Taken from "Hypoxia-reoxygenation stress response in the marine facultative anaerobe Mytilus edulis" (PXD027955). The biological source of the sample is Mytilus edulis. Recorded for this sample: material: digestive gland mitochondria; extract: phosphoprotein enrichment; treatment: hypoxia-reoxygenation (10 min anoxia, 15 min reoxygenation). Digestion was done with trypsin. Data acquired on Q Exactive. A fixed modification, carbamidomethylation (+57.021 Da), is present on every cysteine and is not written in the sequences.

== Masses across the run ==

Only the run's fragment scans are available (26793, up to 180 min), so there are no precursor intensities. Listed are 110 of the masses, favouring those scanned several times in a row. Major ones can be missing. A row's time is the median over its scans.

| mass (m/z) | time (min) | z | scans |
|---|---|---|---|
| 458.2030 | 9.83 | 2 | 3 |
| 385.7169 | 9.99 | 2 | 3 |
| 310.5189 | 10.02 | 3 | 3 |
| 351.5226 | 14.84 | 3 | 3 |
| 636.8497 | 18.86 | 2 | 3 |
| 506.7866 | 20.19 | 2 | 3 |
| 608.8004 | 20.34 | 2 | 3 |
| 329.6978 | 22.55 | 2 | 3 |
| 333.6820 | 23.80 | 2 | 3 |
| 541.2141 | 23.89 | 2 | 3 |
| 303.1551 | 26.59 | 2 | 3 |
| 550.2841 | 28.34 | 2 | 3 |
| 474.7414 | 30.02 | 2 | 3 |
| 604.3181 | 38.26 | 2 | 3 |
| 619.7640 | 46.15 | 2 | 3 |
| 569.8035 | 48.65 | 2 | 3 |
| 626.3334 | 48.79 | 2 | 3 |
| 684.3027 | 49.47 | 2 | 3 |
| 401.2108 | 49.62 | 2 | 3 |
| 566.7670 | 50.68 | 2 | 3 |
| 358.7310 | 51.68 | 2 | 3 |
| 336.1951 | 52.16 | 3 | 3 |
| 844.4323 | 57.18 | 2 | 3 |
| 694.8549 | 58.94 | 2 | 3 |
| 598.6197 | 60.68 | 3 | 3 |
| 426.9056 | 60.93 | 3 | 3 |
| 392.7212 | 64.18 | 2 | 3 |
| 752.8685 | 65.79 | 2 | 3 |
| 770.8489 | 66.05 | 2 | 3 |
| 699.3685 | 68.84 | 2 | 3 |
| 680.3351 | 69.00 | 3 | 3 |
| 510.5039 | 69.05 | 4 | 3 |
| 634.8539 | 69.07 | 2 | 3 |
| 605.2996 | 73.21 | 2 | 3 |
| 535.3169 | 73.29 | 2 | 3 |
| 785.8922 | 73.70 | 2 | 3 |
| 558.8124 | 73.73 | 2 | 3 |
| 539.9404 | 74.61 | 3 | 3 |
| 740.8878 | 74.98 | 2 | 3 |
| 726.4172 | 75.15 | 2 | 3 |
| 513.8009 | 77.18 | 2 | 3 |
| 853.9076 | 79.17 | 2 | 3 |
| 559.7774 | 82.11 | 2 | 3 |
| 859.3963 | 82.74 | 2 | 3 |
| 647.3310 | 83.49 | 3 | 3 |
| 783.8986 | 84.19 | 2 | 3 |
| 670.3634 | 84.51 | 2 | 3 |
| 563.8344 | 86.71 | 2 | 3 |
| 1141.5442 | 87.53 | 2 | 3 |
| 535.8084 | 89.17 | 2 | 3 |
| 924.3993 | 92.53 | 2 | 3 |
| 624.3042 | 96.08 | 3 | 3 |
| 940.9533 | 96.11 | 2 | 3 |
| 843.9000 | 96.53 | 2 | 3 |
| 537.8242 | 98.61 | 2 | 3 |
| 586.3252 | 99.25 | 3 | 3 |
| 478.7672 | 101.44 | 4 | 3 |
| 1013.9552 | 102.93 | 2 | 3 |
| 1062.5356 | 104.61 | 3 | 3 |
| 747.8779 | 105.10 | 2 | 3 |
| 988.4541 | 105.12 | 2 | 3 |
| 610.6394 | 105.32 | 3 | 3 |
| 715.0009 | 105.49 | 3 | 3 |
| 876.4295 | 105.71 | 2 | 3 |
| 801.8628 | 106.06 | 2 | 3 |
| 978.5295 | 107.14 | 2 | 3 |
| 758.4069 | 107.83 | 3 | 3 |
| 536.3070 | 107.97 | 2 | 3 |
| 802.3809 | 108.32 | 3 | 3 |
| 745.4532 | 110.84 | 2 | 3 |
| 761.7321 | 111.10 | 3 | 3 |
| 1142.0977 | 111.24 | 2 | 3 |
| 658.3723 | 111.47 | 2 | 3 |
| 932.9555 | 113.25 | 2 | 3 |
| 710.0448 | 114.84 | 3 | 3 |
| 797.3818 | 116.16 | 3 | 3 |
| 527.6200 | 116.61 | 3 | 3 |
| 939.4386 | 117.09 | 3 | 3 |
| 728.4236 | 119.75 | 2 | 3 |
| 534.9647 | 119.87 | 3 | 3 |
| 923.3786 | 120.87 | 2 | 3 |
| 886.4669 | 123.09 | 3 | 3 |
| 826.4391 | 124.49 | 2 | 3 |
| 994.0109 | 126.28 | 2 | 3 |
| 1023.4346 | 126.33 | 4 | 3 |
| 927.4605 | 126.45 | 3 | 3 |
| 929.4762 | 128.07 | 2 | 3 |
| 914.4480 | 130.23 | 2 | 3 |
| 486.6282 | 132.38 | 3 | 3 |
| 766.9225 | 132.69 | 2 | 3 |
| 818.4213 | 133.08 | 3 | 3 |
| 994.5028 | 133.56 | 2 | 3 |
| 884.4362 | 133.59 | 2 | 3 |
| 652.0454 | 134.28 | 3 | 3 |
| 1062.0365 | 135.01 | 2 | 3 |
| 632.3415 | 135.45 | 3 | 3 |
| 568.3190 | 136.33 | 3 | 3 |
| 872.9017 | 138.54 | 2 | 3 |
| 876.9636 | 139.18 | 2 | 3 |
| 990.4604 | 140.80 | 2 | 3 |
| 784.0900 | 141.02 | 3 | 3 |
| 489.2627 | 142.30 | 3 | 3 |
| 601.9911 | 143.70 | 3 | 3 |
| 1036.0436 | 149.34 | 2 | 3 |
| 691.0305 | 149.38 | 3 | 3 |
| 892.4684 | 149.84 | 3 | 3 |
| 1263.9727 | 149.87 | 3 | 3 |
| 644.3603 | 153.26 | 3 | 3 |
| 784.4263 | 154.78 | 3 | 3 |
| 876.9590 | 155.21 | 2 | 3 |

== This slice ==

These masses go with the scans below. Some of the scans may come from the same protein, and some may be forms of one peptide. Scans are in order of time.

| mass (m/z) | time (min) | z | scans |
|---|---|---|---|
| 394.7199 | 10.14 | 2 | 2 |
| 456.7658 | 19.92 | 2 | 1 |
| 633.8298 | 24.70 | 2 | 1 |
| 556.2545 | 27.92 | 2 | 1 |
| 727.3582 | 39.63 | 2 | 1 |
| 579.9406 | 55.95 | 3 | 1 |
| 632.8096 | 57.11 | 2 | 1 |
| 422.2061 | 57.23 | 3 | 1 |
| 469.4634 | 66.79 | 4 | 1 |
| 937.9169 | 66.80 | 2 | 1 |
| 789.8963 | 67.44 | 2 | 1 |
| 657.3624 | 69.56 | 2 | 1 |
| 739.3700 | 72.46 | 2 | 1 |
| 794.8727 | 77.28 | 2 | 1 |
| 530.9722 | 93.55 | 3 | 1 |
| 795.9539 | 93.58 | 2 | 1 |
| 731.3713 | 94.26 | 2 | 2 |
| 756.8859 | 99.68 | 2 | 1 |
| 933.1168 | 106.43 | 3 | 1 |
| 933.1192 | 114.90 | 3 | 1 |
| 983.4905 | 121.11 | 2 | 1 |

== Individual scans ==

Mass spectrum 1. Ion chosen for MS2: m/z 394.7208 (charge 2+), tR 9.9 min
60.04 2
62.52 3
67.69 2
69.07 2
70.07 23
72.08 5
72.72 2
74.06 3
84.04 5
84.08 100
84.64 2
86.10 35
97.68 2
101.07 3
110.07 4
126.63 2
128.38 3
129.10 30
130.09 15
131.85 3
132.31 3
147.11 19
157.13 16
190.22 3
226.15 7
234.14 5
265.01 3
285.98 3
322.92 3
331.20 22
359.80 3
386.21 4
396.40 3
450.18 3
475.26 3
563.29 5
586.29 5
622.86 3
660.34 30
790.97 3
Possible identities:
1. KPTMPSK (99%)
From: TOM70 (MEDL_47691, A0A8S3TN41)
Labelled peaks: 60.04 = S immonium | 70.07 = P immonium | 74.06 = T immonium | 84.08 = K-NH3 immonium | 129.10 = y1-H2O | 130.09 = y1-NH3 | 147.11 = y1 | 226.15 = b2 | 234.14 = y2 | 331.20 = y3 | 386.21 = parent-NH3(2+) | 563.29 = y5 | 660.34 = y6

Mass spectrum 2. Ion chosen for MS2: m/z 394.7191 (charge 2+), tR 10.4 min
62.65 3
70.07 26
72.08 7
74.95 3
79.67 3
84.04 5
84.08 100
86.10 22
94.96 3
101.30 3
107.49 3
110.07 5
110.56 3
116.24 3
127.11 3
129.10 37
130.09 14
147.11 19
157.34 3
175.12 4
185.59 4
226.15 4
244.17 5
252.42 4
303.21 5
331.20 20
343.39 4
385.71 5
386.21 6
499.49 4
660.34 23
Same precursor as scan 1. Recurring here: that scan's b2, y1, y3 and y6.
Possible identities:
1. KPTMPSK (90%)
From: TOM70 (MEDL_47691, A0A8S3TN41)
Labelled peaks: 70.07 = P immonium | 84.08 = K-NH3 immonium | 129.10 = y1-H2O | 130.09 = y1-NH3 | 147.11 = y1 | 226.15 = b2 | 331.20 = y3 | 385.71 = parent-H2O(2+) | 386.21 = parent-NH3(2+) | 660.34 = y6

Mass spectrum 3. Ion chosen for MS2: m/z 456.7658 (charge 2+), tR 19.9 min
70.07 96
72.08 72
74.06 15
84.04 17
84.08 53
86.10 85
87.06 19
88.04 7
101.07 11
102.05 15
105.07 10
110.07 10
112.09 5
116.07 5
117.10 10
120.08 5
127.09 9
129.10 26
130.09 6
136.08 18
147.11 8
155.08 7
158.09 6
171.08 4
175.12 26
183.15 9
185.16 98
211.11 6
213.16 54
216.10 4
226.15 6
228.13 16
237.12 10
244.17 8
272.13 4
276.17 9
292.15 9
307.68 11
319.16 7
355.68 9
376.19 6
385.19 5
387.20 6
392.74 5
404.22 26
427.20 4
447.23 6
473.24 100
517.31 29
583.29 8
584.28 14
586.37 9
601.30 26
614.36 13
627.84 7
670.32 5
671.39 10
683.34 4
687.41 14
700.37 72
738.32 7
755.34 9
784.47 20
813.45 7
Possible identities:
1. VIVQPSNR (99%)
From: AASS (MEDL_1587, A0A8S3PRE3)
Labelled peaks: 70.07 = P immonium | 72.08 = V immonium | 84.04 = Q-NH3 immonium | 86.10 = L/I immonium | 87.06 = N immonium | 101.07 = Q immonium | 112.09 = R-NH3 immonium | 158.09 = y1-NH3 | 175.12 = y1 | 185.16 = a2 | 213.16 = b2 | 228.13 = int. VQ | 237.12 = y4(2+) | 272.13 = y2-NH3 | 292.15 = y5-H2O(2+) | 376.19 = y3 | 473.24 = y4 | 583.29 = y5-H2O | 584.28 = y5-NH3 | 601.30 = y5 | 683.34 = y6-NH3 | 700.37 = y6 | 813.45 = y7

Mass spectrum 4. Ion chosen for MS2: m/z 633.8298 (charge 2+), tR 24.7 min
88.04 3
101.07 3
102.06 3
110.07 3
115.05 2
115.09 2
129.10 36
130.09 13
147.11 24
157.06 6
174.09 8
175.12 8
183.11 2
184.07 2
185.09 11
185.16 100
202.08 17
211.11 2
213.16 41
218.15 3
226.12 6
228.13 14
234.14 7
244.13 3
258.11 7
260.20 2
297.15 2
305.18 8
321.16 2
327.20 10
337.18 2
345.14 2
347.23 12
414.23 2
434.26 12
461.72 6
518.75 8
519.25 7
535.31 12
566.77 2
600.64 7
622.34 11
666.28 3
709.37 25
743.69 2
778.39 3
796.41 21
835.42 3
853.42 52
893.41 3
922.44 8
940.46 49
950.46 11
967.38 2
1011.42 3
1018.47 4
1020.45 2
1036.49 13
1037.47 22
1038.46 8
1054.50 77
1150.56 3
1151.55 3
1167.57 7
Possible identities:
1. VLNSGSSSTSSLK (99%)
From: ARHGEF12 (MEDL_16250, A0A8S3R9B0)
Labelled peaks: 129.10 = y1-H2O | 130.09 = y1-NH3 | 147.11 = y1 | 174.09 = int. NS-CO | 184.07 = int. NS-H2O | 185.16 = a2 | 202.08 = int. NS | 213.16 = b2 | 228.13 = int. LN | 260.20 = y2 | 327.20 = b3 | 347.23 = y3 | 414.23 = b4 | 434.26 = y4 | 461.72 = y10-H2O(2+) | 518.75 = y11-H2O(2+) | 519.25 = y11-NH3(2+) | 535.31 = y5 | 622.34 = y6 | 709.37 = y7 | 778.39 = y8-H2O | 796.41 = y8 | 835.42 = y9-H2O | 853.42 = y9 | 922.44 = y10-H2O | 940.46 = y10 | 1036.49 = y11-H2O | 1037.47 = y11-NH3 | 1054.50 = y11 | 1150.56 = y12-NH3

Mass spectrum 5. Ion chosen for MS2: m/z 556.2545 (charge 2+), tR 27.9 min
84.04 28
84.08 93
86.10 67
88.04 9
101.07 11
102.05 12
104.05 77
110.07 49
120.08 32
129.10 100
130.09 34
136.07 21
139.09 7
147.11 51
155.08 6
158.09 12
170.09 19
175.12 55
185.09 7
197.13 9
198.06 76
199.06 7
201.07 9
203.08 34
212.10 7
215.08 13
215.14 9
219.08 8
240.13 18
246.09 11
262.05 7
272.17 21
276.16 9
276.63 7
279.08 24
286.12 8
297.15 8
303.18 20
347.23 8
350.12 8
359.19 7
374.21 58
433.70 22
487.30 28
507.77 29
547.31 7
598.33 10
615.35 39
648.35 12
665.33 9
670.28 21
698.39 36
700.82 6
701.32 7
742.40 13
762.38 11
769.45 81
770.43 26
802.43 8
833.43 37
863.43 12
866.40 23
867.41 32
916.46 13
Possible identities:
1. MM[Oxidation]AM[Oxidation]QIAGAR (75%)
2. M[Oxidation]MAM[Oxidation]QIAGAR (25%)
From: Plasminogen receptor (KT) (MEDL_8679, A0A8S3QFW2)
Labelled peaks, assuming the first: 84.04 = Q-NH3 immonium | 86.10 = L/I immonium | 101.07 = Q immonium | 104.05 = M immonium | 158.09 = y1-NH3 | 175.12 = y1 | 215.08 = b2-CH4SO | 279.08 = b2 | 286.12 = b3-CH4SO | 303.18 = y3 | 350.12 = b3 | 374.21 = y4 | 487.30 = y5 | 598.33 = y6-NH3 | 615.35 = y6 | 698.39 = y7-CH4SO | 762.38 = y7 | 833.43 = y8 | 916.46 = y9-CH4SO

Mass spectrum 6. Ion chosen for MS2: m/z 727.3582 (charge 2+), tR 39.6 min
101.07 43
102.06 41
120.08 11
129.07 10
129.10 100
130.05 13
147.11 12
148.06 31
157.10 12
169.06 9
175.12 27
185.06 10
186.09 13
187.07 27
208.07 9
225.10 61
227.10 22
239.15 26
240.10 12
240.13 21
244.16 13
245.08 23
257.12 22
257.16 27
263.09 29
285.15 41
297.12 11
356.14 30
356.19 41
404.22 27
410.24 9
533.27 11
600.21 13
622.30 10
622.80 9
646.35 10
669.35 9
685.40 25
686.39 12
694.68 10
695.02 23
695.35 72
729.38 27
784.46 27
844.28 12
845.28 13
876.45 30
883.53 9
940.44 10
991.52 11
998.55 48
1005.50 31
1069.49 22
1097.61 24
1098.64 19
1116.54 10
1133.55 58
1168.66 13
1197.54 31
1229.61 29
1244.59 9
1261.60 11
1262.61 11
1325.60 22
Possible identities:
1. KQQEFM[Oxidation]LETQR (99%)
From: Plasminogen receptor (KT) (MEDL_8679, A0A8S3QFW2)
Labelled peaks: 101.07 = Q immonium | 102.06 = E immonium | 120.08 = F immonium | 175.12 = y1 | 239.15 = b2-H2O | 240.13 = b2-NH3 | 257.16 = b2 | 404.22 = y3 | 533.27 = y4 | 646.35 = y5 | 695.35 = parent-CH4SO(2+) | 729.38 = y6-CH4SO | 876.45 = y7-CH4SO | 940.44 = y7 | 1005.50 = y8-CH4SO | 1069.49 = y8 | 1133.55 = y9-CH4SO | 1197.54 = y9 | 1325.60 = y10
Another precursor seems to contribute: VGQAVDVVGQAGKPK, charge 2, m/z 726.91; its peaks: 147.11 = y1 | 157.10 = b2 | 244.16 = y2 | 285.15 = b3 | 356.19 = b4 | 685.40 = y7 | 784.46 = y8 | 883.53 = y9 | 998.55 = y10 | 1168.66 = y12

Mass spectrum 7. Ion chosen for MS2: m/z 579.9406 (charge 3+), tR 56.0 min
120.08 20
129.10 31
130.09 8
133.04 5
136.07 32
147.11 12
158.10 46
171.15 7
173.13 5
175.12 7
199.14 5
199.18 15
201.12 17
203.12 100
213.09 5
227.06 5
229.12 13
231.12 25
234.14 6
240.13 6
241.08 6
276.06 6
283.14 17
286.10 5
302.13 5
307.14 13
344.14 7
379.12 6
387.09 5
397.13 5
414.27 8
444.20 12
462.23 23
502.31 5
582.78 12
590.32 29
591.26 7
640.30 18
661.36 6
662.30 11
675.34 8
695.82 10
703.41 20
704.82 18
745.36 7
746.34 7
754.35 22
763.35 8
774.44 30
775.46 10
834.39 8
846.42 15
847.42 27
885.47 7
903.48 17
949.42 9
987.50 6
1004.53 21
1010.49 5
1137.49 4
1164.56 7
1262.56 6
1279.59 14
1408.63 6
Possible identities:
1. MVVEDCTEALKNNSK (99%)
From: TOM70 (MEDL_47691, A0A8S3TN41)
Labelled peaks: 129.10 = y1-H2O | 130.09 = y1-NH3 | 133.04 = C(cam) immonium | 147.11 = y1 | 171.15 = int. VV-CO | 199.14 = int. VV | 201.12 = int. VE-CO | 203.12 = a2 | 229.12 = int. VE | 231.12 = b2 | 234.14 = y2 | 276.06 = int. DC | 302.13 = int. TEA | 344.14 = int. VED | 462.23 = y4 | 582.78 = y10(2+) | 590.32 = y5 | 640.30 = y11(2+) | 695.82 = b12(2+) | 703.41 = y6 | 704.82 = y12(2+) | 754.35 = y13(2+) | 774.44 = y7 | 885.47 = y8-H2O | 903.48 = y8 | 987.50 = y9-NH3 | 1004.53 = y9 | 1164.56 = y10 | 1262.56 = y11-NH3 | 1279.59 = y11 | 1408.63 = y12

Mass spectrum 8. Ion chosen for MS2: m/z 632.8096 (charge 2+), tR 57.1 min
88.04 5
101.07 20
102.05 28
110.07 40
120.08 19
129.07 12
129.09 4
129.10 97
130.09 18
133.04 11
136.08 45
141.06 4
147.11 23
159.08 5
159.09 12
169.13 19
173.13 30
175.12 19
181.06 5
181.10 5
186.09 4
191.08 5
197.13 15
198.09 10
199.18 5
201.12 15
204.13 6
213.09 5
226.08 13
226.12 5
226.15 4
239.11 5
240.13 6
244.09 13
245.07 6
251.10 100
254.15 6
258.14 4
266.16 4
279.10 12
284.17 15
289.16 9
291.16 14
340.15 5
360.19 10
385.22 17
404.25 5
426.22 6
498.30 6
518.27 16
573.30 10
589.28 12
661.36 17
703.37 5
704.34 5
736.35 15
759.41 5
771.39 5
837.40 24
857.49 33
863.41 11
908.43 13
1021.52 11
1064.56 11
Possible identities:
1. QDLATFYHNR (99%)
From: TOM70 (MEDL_47691, A0A8S3TN41)
Labelled peaks: 88.04 = D immonium | 101.07 = a1 | 110.07 = H immonium | 120.08 = F immonium | 136.08 = Y immonium | 175.12 = y1 | 226.08 = b2-H2O | 244.09 = b2 | 289.16 = y2 | 340.15 = b3-NH3 | 426.22 = y3 | 589.28 = y4 | 736.35 = y5 | 837.40 = y6 | 908.43 = y7 | 1021.52 = y8

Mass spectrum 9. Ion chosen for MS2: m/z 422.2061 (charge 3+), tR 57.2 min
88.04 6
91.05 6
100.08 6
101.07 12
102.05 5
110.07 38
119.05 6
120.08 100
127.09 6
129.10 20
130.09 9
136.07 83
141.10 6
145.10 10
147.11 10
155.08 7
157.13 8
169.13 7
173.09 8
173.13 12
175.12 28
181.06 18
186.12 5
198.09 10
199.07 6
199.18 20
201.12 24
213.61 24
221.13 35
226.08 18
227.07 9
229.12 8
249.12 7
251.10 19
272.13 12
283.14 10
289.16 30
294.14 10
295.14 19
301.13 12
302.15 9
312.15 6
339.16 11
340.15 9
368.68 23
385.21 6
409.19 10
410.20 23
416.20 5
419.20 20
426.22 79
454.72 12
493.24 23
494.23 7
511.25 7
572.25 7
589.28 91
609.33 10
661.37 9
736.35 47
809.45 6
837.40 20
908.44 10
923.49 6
Same neutral mass as scan 8, in a different charge state and at about the same time. Recurring here: scan 8's y1, y2, y3, y4, y5, y6 and y7.
Possible identities:
1. QDLATFYHNR (99%)
From: TOM70 (MEDL_47691, A0A8S3TN41)
Labelled peaks: 88.04 = D immonium | 101.07 = a1 | 110.07 = H immonium | 120.08 = F immonium | 136.07 = Y immonium | 145.10 = int. AT-CO | 155.08 = int. AT-H2O | 173.09 = int. AT | 175.12 = y1 | 201.12 = int. DL-CO | 213.61 = y3(2+) | 221.13 = int. TF-CO | 226.08 = b2-H2O | 227.07 = b2-NH3 | 229.12 = int. DL | 249.12 = int. TF | 272.13 = y2-NH3 | 289.16 = y2 | 295.14 = y4(2+) | 301.13 = int. YH | 339.16 = b3-H2O | 340.15 = b3-NH3 | 368.68 = y5(2+) | 409.19 = y3-NH3 | 410.20 = b4-H2O | 416.20 = parent-H2O(3+) | 419.20 = y6(2+) | 426.22 = y3 | 454.72 = y7(2+) | 511.25 = b5-H2O | 572.25 = y4-NH3 | 589.28 = y4 | 736.35 = y5 | 837.40 = y6 | 908.44 = y7

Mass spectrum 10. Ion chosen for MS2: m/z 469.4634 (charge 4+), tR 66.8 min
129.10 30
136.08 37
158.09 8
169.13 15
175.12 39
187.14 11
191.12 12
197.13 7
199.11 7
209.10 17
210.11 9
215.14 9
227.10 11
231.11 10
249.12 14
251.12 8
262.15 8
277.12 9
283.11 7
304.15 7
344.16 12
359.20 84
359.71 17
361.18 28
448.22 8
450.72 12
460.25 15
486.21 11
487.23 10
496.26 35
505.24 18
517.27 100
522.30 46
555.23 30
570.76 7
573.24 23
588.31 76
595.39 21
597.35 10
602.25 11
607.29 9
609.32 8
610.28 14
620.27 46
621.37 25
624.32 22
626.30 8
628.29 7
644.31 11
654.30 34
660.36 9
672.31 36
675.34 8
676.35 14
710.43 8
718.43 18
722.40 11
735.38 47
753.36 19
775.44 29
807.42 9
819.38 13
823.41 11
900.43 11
Possible identities:
1. DGGKFDPEEFEQHPSR (99%)
From: AASS (MEDL_1587, A0A8S3PRE3)
Labelled peaks: 158.09 = y1-NH3 | 175.12 = y1 | 262.15 = y2 | 304.15 = y5-NH3(2+) | 359.20 = y3 | 448.22 = int. GKFD | 450.72 = y7(2+) | 487.23 = b5-H2O | 496.26 = y4 | 505.24 = b5 | 570.76 = y9-H2O(2+) | 602.25 = b6-H2O | 607.29 = y5-NH3 | 620.27 = b6 | 624.32 = y5 | 628.29 = y10(2+) | 753.36 = y6 | 900.43 = y7

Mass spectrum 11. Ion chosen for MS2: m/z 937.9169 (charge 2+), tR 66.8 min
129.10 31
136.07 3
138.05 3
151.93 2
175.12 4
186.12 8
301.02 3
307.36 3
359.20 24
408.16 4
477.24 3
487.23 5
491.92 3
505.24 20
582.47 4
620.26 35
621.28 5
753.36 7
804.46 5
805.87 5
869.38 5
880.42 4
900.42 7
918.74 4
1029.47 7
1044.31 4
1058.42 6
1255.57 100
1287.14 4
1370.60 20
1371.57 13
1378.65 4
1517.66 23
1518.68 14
Same neutral mass as scan 10, in a different charge state and at about the same time. Recurring here: scan 10's b5, b6, y1, y3, y6 and y7.
Possible identities:
1. DGGKFDPEEFEQHPSR (99%)
From: AASS (MEDL_1587, A0A8S3PRE3)
Labelled peaks: 175.12 = y1 | 186.12 = int. GK | 359.20 = y3 | 477.24 = a5 | 487.23 = b5-H2O | 505.24 = b5 | 620.26 = b6 | 753.36 = y6 | 900.42 = y7 | 1029.47 = y8 | 1255.57 = y10 | 1370.60 = y11 | 1517.66 = y12

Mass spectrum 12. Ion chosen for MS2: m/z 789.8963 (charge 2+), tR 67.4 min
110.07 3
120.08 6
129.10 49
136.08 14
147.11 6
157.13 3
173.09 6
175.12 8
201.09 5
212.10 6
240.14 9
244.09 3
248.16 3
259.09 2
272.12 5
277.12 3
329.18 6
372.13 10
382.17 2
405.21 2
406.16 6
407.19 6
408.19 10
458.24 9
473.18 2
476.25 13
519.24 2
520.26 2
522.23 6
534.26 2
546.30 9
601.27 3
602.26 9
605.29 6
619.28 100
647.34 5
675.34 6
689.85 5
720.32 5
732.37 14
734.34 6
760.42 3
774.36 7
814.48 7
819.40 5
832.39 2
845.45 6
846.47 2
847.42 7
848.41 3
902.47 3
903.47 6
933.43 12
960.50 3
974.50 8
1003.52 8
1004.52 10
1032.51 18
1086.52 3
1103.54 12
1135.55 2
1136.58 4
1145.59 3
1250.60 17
Possible identities:
1. AEKFEEIIPNCTK (99%)
From: TOM70 (MEDL_47691, A0A8S3TN41)
Labelled peaks: 120.08 = F immonium | 129.10 = y1-H2O | 147.11 = y1 | 173.09 = a2 | 201.09 = b2 | 212.10 = int. PN | 248.16 = y2 | 259.09 = int. EE | 277.12 = int. FE | 329.18 = b3 | 372.13 = int. PNC | 405.21 = int. EKF | 406.16 = int. FEE | 408.19 = y3 | 458.24 = b4-H2O | 473.18 = int. PNCT | 476.25 = b4 | 522.23 = y4 | 534.26 = int. EKFE | 601.27 = y5-H2O | 602.26 = y5-NH3 | 605.29 = b5 | 619.28 = y5 | 689.85 = y11(2+) | 732.37 = y6 | 734.34 = b6 | 845.45 = y7 | 847.42 = b7 | 960.50 = b8 | 974.50 = y8 | 1086.52 = y9-NH3 | 1103.54 = y9 | 1250.60 = y10
Another precursor seems to contribute: AEQDMTNLEGTVNR, charge 2, m/z 789.37; its peaks: 175.12 = y1 | 546.30 = y5 | 675.34 = y6 | 902.47 = y8 | 1003.52 = y9

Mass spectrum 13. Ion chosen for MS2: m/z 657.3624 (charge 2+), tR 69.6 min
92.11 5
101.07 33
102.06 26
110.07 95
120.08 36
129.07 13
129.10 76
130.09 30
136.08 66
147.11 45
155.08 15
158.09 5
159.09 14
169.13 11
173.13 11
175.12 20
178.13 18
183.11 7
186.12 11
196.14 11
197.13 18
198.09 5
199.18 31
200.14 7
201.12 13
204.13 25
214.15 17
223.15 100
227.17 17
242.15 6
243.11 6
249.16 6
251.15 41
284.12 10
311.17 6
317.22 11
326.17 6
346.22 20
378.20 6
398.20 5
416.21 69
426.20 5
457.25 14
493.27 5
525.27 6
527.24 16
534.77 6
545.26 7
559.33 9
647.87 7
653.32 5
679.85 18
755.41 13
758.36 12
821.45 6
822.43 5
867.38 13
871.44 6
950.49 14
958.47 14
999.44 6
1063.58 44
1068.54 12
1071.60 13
Possible identities:
1. HILEYVNQAVK (99%)
From: ARHGEF12 (MEDL_16250, A0A8S3R9B0)
Labelled peaks: 101.07 = Q immonium | 102.06 = E immonium | 110.07 = H immonium | 129.10 = y1-H2O | 130.09 = y1-NH3 | 136.08 = Y immonium | 147.11 = y1 | 199.18 = int. IL-CO | 223.15 = a2 | 227.17 = int. IL | 243.11 = int. NQ | 251.15 = b2 | 317.22 = y3 | 346.22 = b3-H2O | 378.20 = b6(2+) | 493.27 = b4 | 534.77 = b9(2+) | 559.33 = y5 | 755.41 = b6 | 821.45 = y7 | 950.49 = y8 | 1063.58 = y9 | 1068.54 = b9

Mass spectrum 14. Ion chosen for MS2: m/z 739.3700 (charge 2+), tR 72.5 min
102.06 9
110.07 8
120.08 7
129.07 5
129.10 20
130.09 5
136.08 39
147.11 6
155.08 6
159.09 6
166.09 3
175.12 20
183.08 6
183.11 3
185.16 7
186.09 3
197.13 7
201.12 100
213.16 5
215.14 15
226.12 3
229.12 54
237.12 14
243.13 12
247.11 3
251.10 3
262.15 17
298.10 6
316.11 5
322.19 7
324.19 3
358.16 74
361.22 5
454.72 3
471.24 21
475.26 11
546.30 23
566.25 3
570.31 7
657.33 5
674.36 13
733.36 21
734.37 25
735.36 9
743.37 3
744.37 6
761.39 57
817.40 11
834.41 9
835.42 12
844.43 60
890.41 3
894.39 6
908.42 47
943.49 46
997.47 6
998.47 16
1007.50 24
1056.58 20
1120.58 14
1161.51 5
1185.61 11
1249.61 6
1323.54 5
Possible identities:
1. DIELVM[Oxidation]SQANVSR (99%)
From: EGD2 (MEDL_24135, A0A8S3RTF5)
Labelled peaks: 102.06 = E immonium | 175.12 = y1 | 185.16 = int. LV-CO | 186.09 = int. AN | 201.12 = a2 | 213.16 = int. LV | 215.14 = int. IE-CO | 229.12 = b2 | 243.13 = int. IE | 247.11 = int. VM[Oxidation] | 262.15 = y2 | 358.16 = b3 | 361.22 = y3 | 454.72 = y8(2+) | 471.24 = b4 | 475.26 = y4 | 546.30 = y5 | 570.31 = b5 | 657.33 = y6-NH3 | 674.36 = y6 | 743.37 = y7-H2O | 744.37 = y7-NH3 | 761.39 = y7 | 844.43 = y8-CH4SO | 890.41 = y8-H2O | 908.42 = y8 | 943.49 = y9-CH4SO | 1007.50 = y9 | 1056.58 = y10-CH4SO | 1120.58 = y10 | 1185.61 = y11-CH4SO | 1249.61 = y11

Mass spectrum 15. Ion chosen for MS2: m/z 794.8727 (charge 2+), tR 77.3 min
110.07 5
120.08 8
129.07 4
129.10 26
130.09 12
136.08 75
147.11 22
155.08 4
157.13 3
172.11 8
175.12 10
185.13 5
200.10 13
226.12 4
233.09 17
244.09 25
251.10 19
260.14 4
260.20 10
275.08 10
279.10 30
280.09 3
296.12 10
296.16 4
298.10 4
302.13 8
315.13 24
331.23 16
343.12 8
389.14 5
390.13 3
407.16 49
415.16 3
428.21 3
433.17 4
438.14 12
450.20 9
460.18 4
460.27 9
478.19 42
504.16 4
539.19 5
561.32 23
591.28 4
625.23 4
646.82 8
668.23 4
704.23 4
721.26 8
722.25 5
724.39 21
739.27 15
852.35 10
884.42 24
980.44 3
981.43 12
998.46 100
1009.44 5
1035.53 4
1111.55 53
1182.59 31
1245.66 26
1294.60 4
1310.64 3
Possible identities: unassigned

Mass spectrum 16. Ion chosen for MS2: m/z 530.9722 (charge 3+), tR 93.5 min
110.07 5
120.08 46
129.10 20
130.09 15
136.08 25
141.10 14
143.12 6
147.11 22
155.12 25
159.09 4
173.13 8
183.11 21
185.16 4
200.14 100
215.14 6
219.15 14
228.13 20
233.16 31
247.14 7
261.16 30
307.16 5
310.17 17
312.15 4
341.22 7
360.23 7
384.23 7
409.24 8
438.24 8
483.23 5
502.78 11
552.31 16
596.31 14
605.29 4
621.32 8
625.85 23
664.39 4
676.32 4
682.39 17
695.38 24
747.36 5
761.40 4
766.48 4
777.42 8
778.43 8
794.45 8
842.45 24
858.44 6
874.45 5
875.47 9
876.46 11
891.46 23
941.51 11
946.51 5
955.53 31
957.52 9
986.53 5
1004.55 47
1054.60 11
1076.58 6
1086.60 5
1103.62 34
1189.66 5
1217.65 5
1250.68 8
Possible identities:
1. NILFVINRPDVYK (99%)
From: EGD2 (MEDL_24135, A0A8S3RTF5)
Labelled peaks: 120.08 = F immonium | 129.10 = y1-H2O | 130.09 = y1-NH3 | 136.08 = Y immonium | 147.11 = y1 | 200.14 = a2 | 219.15 = int. FV-CO | 228.13 = b2 | 233.16 = int. LF-CO | 247.14 = int. FV | 261.16 = int. LF | 310.17 = y2 | 312.15 = int. PDV | 341.22 = b3 | 360.23 = int. LFV | 409.24 = y3 | 483.23 = int. NRPD | 502.78 = y8(2+) | 552.31 = y9(2+) | 621.32 = y5 | 625.85 = y10(2+) | 682.39 = y11(2+) | 777.42 = y6 | 874.45 = y7-NH3 | 891.46 = y7 | 986.53 = y8-H2O | 1004.55 = y8 | 1103.62 = y9 | 1250.68 = y10

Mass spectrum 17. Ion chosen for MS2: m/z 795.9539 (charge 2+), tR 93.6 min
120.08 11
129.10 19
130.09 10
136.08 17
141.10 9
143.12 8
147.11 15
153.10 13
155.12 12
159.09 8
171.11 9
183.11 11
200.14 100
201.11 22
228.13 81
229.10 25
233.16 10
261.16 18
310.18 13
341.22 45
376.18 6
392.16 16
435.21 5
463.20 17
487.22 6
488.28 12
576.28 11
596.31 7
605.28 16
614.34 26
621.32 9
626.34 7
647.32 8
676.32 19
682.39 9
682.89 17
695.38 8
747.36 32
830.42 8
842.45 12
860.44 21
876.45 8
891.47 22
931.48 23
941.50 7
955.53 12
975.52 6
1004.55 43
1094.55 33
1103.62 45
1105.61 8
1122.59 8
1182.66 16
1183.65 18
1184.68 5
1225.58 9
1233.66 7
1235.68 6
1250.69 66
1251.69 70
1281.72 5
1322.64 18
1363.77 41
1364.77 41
The same neutral mass as scan 16, in a different charge state and at about the same time. Shared peaks include scan 16's y1, y2, y5, y7, y8, y9, y10 and y11(2+).
Possible identities:
1. NILFVINRPDVYK (99%)
From: EGD2 (MEDL_24135, A0A8S3RTF5)
Labelled peaks: 120.08 = F immonium | 129.10 = y1-H2O | 130.09 = y1-NH3 | 136.08 = Y immonium | 147.11 = y1 | 200.14 = a2 | 228.13 = b2 | 233.16 = int. LF-CO | 261.16 = int. LF | 310.18 = y2 | 341.22 = b3 | 488.28 = b4 | 621.32 = y5 | 682.39 = y11(2+) | 891.47 = y7 | 1004.55 = y8 | 1103.62 = y9 | 1182.66 = b10 | 1183.65 = b10 isotope | 1233.66 = y10-NH3 | 1250.69 = y10 | 1251.69 = y10 isotope | 1281.72 = b11 | 1363.77 = y11 | 1364.77 = y11 isotope

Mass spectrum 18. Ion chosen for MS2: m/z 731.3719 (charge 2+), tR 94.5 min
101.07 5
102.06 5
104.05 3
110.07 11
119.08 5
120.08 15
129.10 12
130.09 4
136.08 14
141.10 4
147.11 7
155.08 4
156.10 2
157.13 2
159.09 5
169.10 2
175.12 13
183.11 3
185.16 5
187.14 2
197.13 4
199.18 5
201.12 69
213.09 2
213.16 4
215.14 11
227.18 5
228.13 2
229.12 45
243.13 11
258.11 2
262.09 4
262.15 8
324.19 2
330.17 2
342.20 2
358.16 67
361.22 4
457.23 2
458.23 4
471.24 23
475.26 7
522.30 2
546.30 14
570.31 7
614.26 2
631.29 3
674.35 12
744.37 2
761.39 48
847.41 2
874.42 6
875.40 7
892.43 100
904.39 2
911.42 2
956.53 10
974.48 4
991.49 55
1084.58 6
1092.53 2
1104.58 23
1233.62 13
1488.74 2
Relative to scan 14, this peptide measures about 16.00 Da lighter. Shared peaks include that scan's b5, y1, y2, y3, y4, y5, y6 and y7. Shifted by that mass: that scan's y8 to 892.43, y9 to 991.49, y10 to 1104.58, y11 to 1233.62.
Possible identities:
1. DIELVMSQANVSR (99%)
From: EGD2 (MEDL_24135, A0A8S3RTF5)
Labelled peaks: 101.07 = Q immonium | 102.06 = E immonium | 104.05 = M immonium | 175.12 = y1 | 185.16 = int. LV-CO | 201.12 = a2 | 213.16 = int. LV | 215.14 = int. IE-CO | 229.12 = b2 | 243.13 = int. IE | 262.15 = y2 | 324.19 = int. ELV-H2O | 330.17 = a3 | 342.20 = int. ELV | 358.16 = b3 | 361.22 = y3 | 458.23 = y4-NH3 | 471.24 = b4 | 475.26 = y4 | 546.30 = y5 | 570.31 = b5 | 674.35 = y6 | 761.39 = y7 | 874.42 = y8-H2O | 875.40 = y8-NH3 | 892.43 = y8 | 974.48 = y9-NH3 | 991.49 = y9 | 1104.58 = y10 | 1233.62 = y11

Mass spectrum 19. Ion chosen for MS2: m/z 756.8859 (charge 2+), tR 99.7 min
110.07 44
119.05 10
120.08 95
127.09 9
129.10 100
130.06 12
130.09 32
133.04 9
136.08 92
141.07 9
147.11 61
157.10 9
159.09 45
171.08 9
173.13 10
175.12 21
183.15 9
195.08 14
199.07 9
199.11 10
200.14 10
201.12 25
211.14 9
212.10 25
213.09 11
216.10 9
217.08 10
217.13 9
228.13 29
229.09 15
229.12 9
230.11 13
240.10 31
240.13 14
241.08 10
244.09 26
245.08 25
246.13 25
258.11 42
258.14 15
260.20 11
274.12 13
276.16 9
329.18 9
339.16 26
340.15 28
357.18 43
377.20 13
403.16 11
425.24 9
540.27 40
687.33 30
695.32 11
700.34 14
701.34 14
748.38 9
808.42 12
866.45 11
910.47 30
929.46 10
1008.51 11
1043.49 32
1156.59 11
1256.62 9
Possible identities:
1. QEVINELFYTEK (99%)
From: ARHGEF12 (MEDL_16250, A0A8S3R9B0)
Labelled peaks: 120.08 = F immonium | 129.10 = y1-H2O | 130.09 = y1-NH3 | 136.08 = Y immonium | 147.11 = y1 | 200.14 = int. IN-CO | 201.12 = int. EV-CO | 216.10 = int. NE-CO | 228.13 = int. IN | 229.12 = int. EV | 230.11 = a2 | 240.10 = b2-H2O | 241.08 = b2-NH3 | 244.09 = int. NE | 258.11 = b2 | 258.14 = y2-H2O | 276.16 = y2 | 329.18 = a3 | 339.16 = b3-H2O | 340.15 = b3-NH3 | 357.18 = b3 | 377.20 = y3 | 540.27 = y4 | 687.33 = y5 | 695.32 = b6-H2O | 808.42 = b7-H2O | 929.46 = y7 | 1043.49 = y8 | 1156.59 = y9

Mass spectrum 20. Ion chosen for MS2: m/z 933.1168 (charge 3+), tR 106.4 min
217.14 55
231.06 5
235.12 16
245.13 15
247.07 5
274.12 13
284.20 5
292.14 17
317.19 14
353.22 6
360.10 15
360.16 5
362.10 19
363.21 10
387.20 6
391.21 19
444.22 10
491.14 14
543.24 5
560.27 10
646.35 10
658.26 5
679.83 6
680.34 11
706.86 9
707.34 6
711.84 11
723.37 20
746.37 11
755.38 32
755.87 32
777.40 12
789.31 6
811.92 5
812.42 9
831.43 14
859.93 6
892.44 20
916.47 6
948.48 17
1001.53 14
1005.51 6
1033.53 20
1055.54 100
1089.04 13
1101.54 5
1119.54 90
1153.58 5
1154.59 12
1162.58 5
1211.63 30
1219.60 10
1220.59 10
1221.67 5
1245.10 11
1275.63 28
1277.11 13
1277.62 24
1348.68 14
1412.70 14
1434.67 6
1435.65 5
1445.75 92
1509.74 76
Possible identities:
1. IMDDEQGLLCIPHGVPTM[Oxidation]QSIEAAR (99%)
From: Plasminogen receptor (KT) (MEDL_8679, A0A8S3QFW2)
Labelled peaks: 217.14 = a2 | 231.06 = int. DD | 235.12 = int. PH | 245.13 = b2 | 247.07 = int. MD | 274.12 = int. LC | 284.20 = int. GLL | 292.14 = int. PHG | 317.19 = y3 | 360.10 = int. DDE | 360.16 = b3 | 362.10 = int. MDD | 387.20 = int. LLC | 391.21 = int. PHGV | 444.22 = int. GLLC | 491.14 = int. MDDE | 560.27 = y10(2+) | 646.35 = y6 | 706.86 = y13(2+) | 746.37 = y14-H2O(2+) | 755.38 = y14(2+) | 789.31 = b7 | 811.92 = y15(2+) | 812.42 = y15(2+) isotope | 916.47 = y17-CH4SO(2+) | 948.48 = y17(2+) | 1001.53 = y19-CH4SO(2+) | 1033.53 = y19(2+) | 1055.54 = y10-CH4SO | 1089.04 = y20-NH3(2+) | 1101.54 = y10-H2O | 1119.54 = y10 | 1153.58 = y21-NH3(2+) | 1211.63 = y12-CH4SO | 1219.60 = y22(2+) | 1275.63 = y12 | 1277.11 = y23(2+) | 1277.62 = y23(2+) isotope | 1412.70 = y13 | 1445.75 = y14-CH4SO | 1509.74 = y14

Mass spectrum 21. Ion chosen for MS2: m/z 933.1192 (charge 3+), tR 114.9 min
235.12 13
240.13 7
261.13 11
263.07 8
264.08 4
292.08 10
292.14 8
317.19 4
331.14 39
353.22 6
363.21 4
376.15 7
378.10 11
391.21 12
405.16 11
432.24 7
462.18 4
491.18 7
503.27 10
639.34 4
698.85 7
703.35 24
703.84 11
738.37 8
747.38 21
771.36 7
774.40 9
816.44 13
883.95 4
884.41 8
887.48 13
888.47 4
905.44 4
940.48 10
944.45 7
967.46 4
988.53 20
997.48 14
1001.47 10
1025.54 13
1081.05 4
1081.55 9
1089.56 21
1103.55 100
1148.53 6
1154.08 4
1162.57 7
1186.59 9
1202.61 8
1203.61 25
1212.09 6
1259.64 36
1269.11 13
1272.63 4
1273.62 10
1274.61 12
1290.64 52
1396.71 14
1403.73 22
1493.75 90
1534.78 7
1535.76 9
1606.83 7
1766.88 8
Possible identities:
1. IM[Oxidation]DDEQGLLCIPHGVPTMQSIEAAR (99%)
From: Plasminogen receptor (KT) (MEDL_8679, A0A8S3QFW2)
Labelled peaks: 235.12 = int. PH | 261.13 = b2 | 263.07 = int. M[Oxidation]D | 292.14 = int. PHG | 317.19 = y3 | 376.15 = b3 | 378.10 = int. M[Oxidation]DD | 391.21 = int. PHGV | 491.18 = b4 | 698.85 = y13(2+) | 738.37 = y14-H2O(2+) | 747.38 = y14(2+) | 774.40 = y7 | 883.95 = y16(2+) | 905.44 = y8 | 940.48 = y17(2+) | 1025.54 = y19(2+) | 1081.05 = y20-NH3(2+) | 1081.55 = y20-NH3(2+) isotope | 1089.56 = y20(2+) | 1103.55 = y10 | 1154.08 = y21(2+) | 1202.61 = y11 | 1259.64 = y12 | 1269.11 = y23(2+) | 1396.71 = y13 | 1493.75 = y14 | 1606.83 = y15 | 1766.88 = y16

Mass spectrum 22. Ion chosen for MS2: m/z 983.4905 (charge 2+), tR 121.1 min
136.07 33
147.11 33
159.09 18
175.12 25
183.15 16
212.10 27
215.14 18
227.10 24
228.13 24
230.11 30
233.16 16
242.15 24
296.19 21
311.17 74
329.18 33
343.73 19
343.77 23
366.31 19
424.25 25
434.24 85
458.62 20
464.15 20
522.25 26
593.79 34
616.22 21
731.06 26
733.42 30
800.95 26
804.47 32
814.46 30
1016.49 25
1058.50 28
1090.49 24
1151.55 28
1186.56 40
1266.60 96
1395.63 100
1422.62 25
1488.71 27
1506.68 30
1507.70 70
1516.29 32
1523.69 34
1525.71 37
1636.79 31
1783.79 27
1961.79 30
Possible identities:
1. VGATIQEDMSEASLVMGVK selected as M+1 (99%)
From: AASS (MEDL_1587, A0A8S3PRE3)
Labelled peaks: 147.11 = y1 | 212.10 = int. GAT-H2O | 215.14 = int. TI | 228.13 = b3 | 230.11 = int. GAT | 242.15 = int. IQ | 311.17 = b4-H2O | 329.18 = b4 | 424.25 = b5-H2O | 434.24 = y4 | 733.42 = y7 | 1266.60 = y12 | 1395.63 = y13 | 1506.68 = y14-NH3 | 1507.70 = y14-NH3 isotope | 1523.69 = y14 | 1636.79 = y15

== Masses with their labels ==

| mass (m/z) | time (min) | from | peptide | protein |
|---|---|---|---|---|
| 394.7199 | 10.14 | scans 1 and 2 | KPTMPSK | TOM70 (A0A8S3TN41) |
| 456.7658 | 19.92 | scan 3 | VIVQPSNR | AASS (A0A8S3PRE3) |
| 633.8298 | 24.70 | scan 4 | VLNSGSSSTSSLK | ARHGEF12 (A0A8S3R9B0) |
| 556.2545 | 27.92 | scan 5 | MM[Oxidation]AM[Oxidation]QIAGAR (site uncertain) | Plasminogen receptor (KT) (A0A8S3QFW2) |
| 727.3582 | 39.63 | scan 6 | KQQEFM[Oxidation]LETQR | Plasminogen receptor (KT) (A0A8S3QFW2) |
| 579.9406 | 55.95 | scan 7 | MVVEDCTEALKNNSK | TOM70 (A0A8S3TN41) |
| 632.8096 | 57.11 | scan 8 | QDLATFYHNR | TOM70 (A0A8S3TN41) |
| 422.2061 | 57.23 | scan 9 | QDLATFYHNR | TOM70 (A0A8S3TN41) |
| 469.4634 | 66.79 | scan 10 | DGGKFDPEEFEQHPSR | AASS (A0A8S3PRE3) |
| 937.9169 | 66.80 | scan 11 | DGGKFDPEEFEQHPSR | AASS (A0A8S3PRE3) |
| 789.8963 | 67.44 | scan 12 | AEKFEEIIPNCTK | TOM70 (A0A8S3TN41) |
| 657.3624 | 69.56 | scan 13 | HILEYVNQAVK | ARHGEF12 (A0A8S3R9B0) |
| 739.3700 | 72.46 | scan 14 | DIELVM[Oxidation]SQANVSR | EGD2 (A0A8S3RTF5) |
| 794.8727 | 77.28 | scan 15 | no label | - |
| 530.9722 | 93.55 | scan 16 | NILFVINRPDVYK | EGD2 (A0A8S3RTF5) |
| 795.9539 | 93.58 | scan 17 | NILFVINRPDVYK | EGD2 (A0A8S3RTF5) |
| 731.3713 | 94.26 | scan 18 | DIELVMSQANVSR | EGD2 (A0A8S3RTF5) |
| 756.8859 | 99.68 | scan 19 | QEVINELFYTEK | ARHGEF12 (A0A8S3R9B0) |
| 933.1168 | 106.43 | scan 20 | IMDDEQGLLCIPHGVPTM[Oxidation]QSIEAAR | Plasminogen receptor (KT) (A0A8S3QFW2) |
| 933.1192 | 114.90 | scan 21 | IM[Oxidation]DDEQGLLCIPHGVPTMQSIEAAR | Plasminogen receptor (KT) (A0A8S3QFW2) |
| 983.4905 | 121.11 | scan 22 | VGATIQEDMSEASLVMGVK selected as M+1 | AASS (A0A8S3PRE3) |

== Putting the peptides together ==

- Scans 1, 2, 7, 8, 9 and 12: 4 peptides of TOM70 (MEDL_47691, A0A8S3TN41). These scans cover residues 71-80, 92-106, 169-175 and 225-237 of its 445 residues.
- Scans 3, 10, 11 and 22: 3 peptides of AASS (MEDL_1587, A0A8S3PRE3). These scans cover residues 65-72, 83-101 and 283-298 of its 939 residues.
- Scans 4, 13 and 19: 3 peptides of ARHGEF12 (MEDL_16250, A0A8S3R9B0). These scans cover residues 802-814, 868-879 and 1066-1076 of its 1757 residues.
- Scans 5, 6, 20 and 21: 3 peptides of Plasminogen receptor (KT) (MEDL_8679, A0A8S3QFW2). These scans cover residues 15-25, 42-51 and 113-137 of its 153 residues.
- Scans 14, 16, 17 and 18: 2 peptides of EGD2 (MEDL_24135, A0A8S3RTF5). These scans cover residues 161-173 and 243-255 of its 278 residues.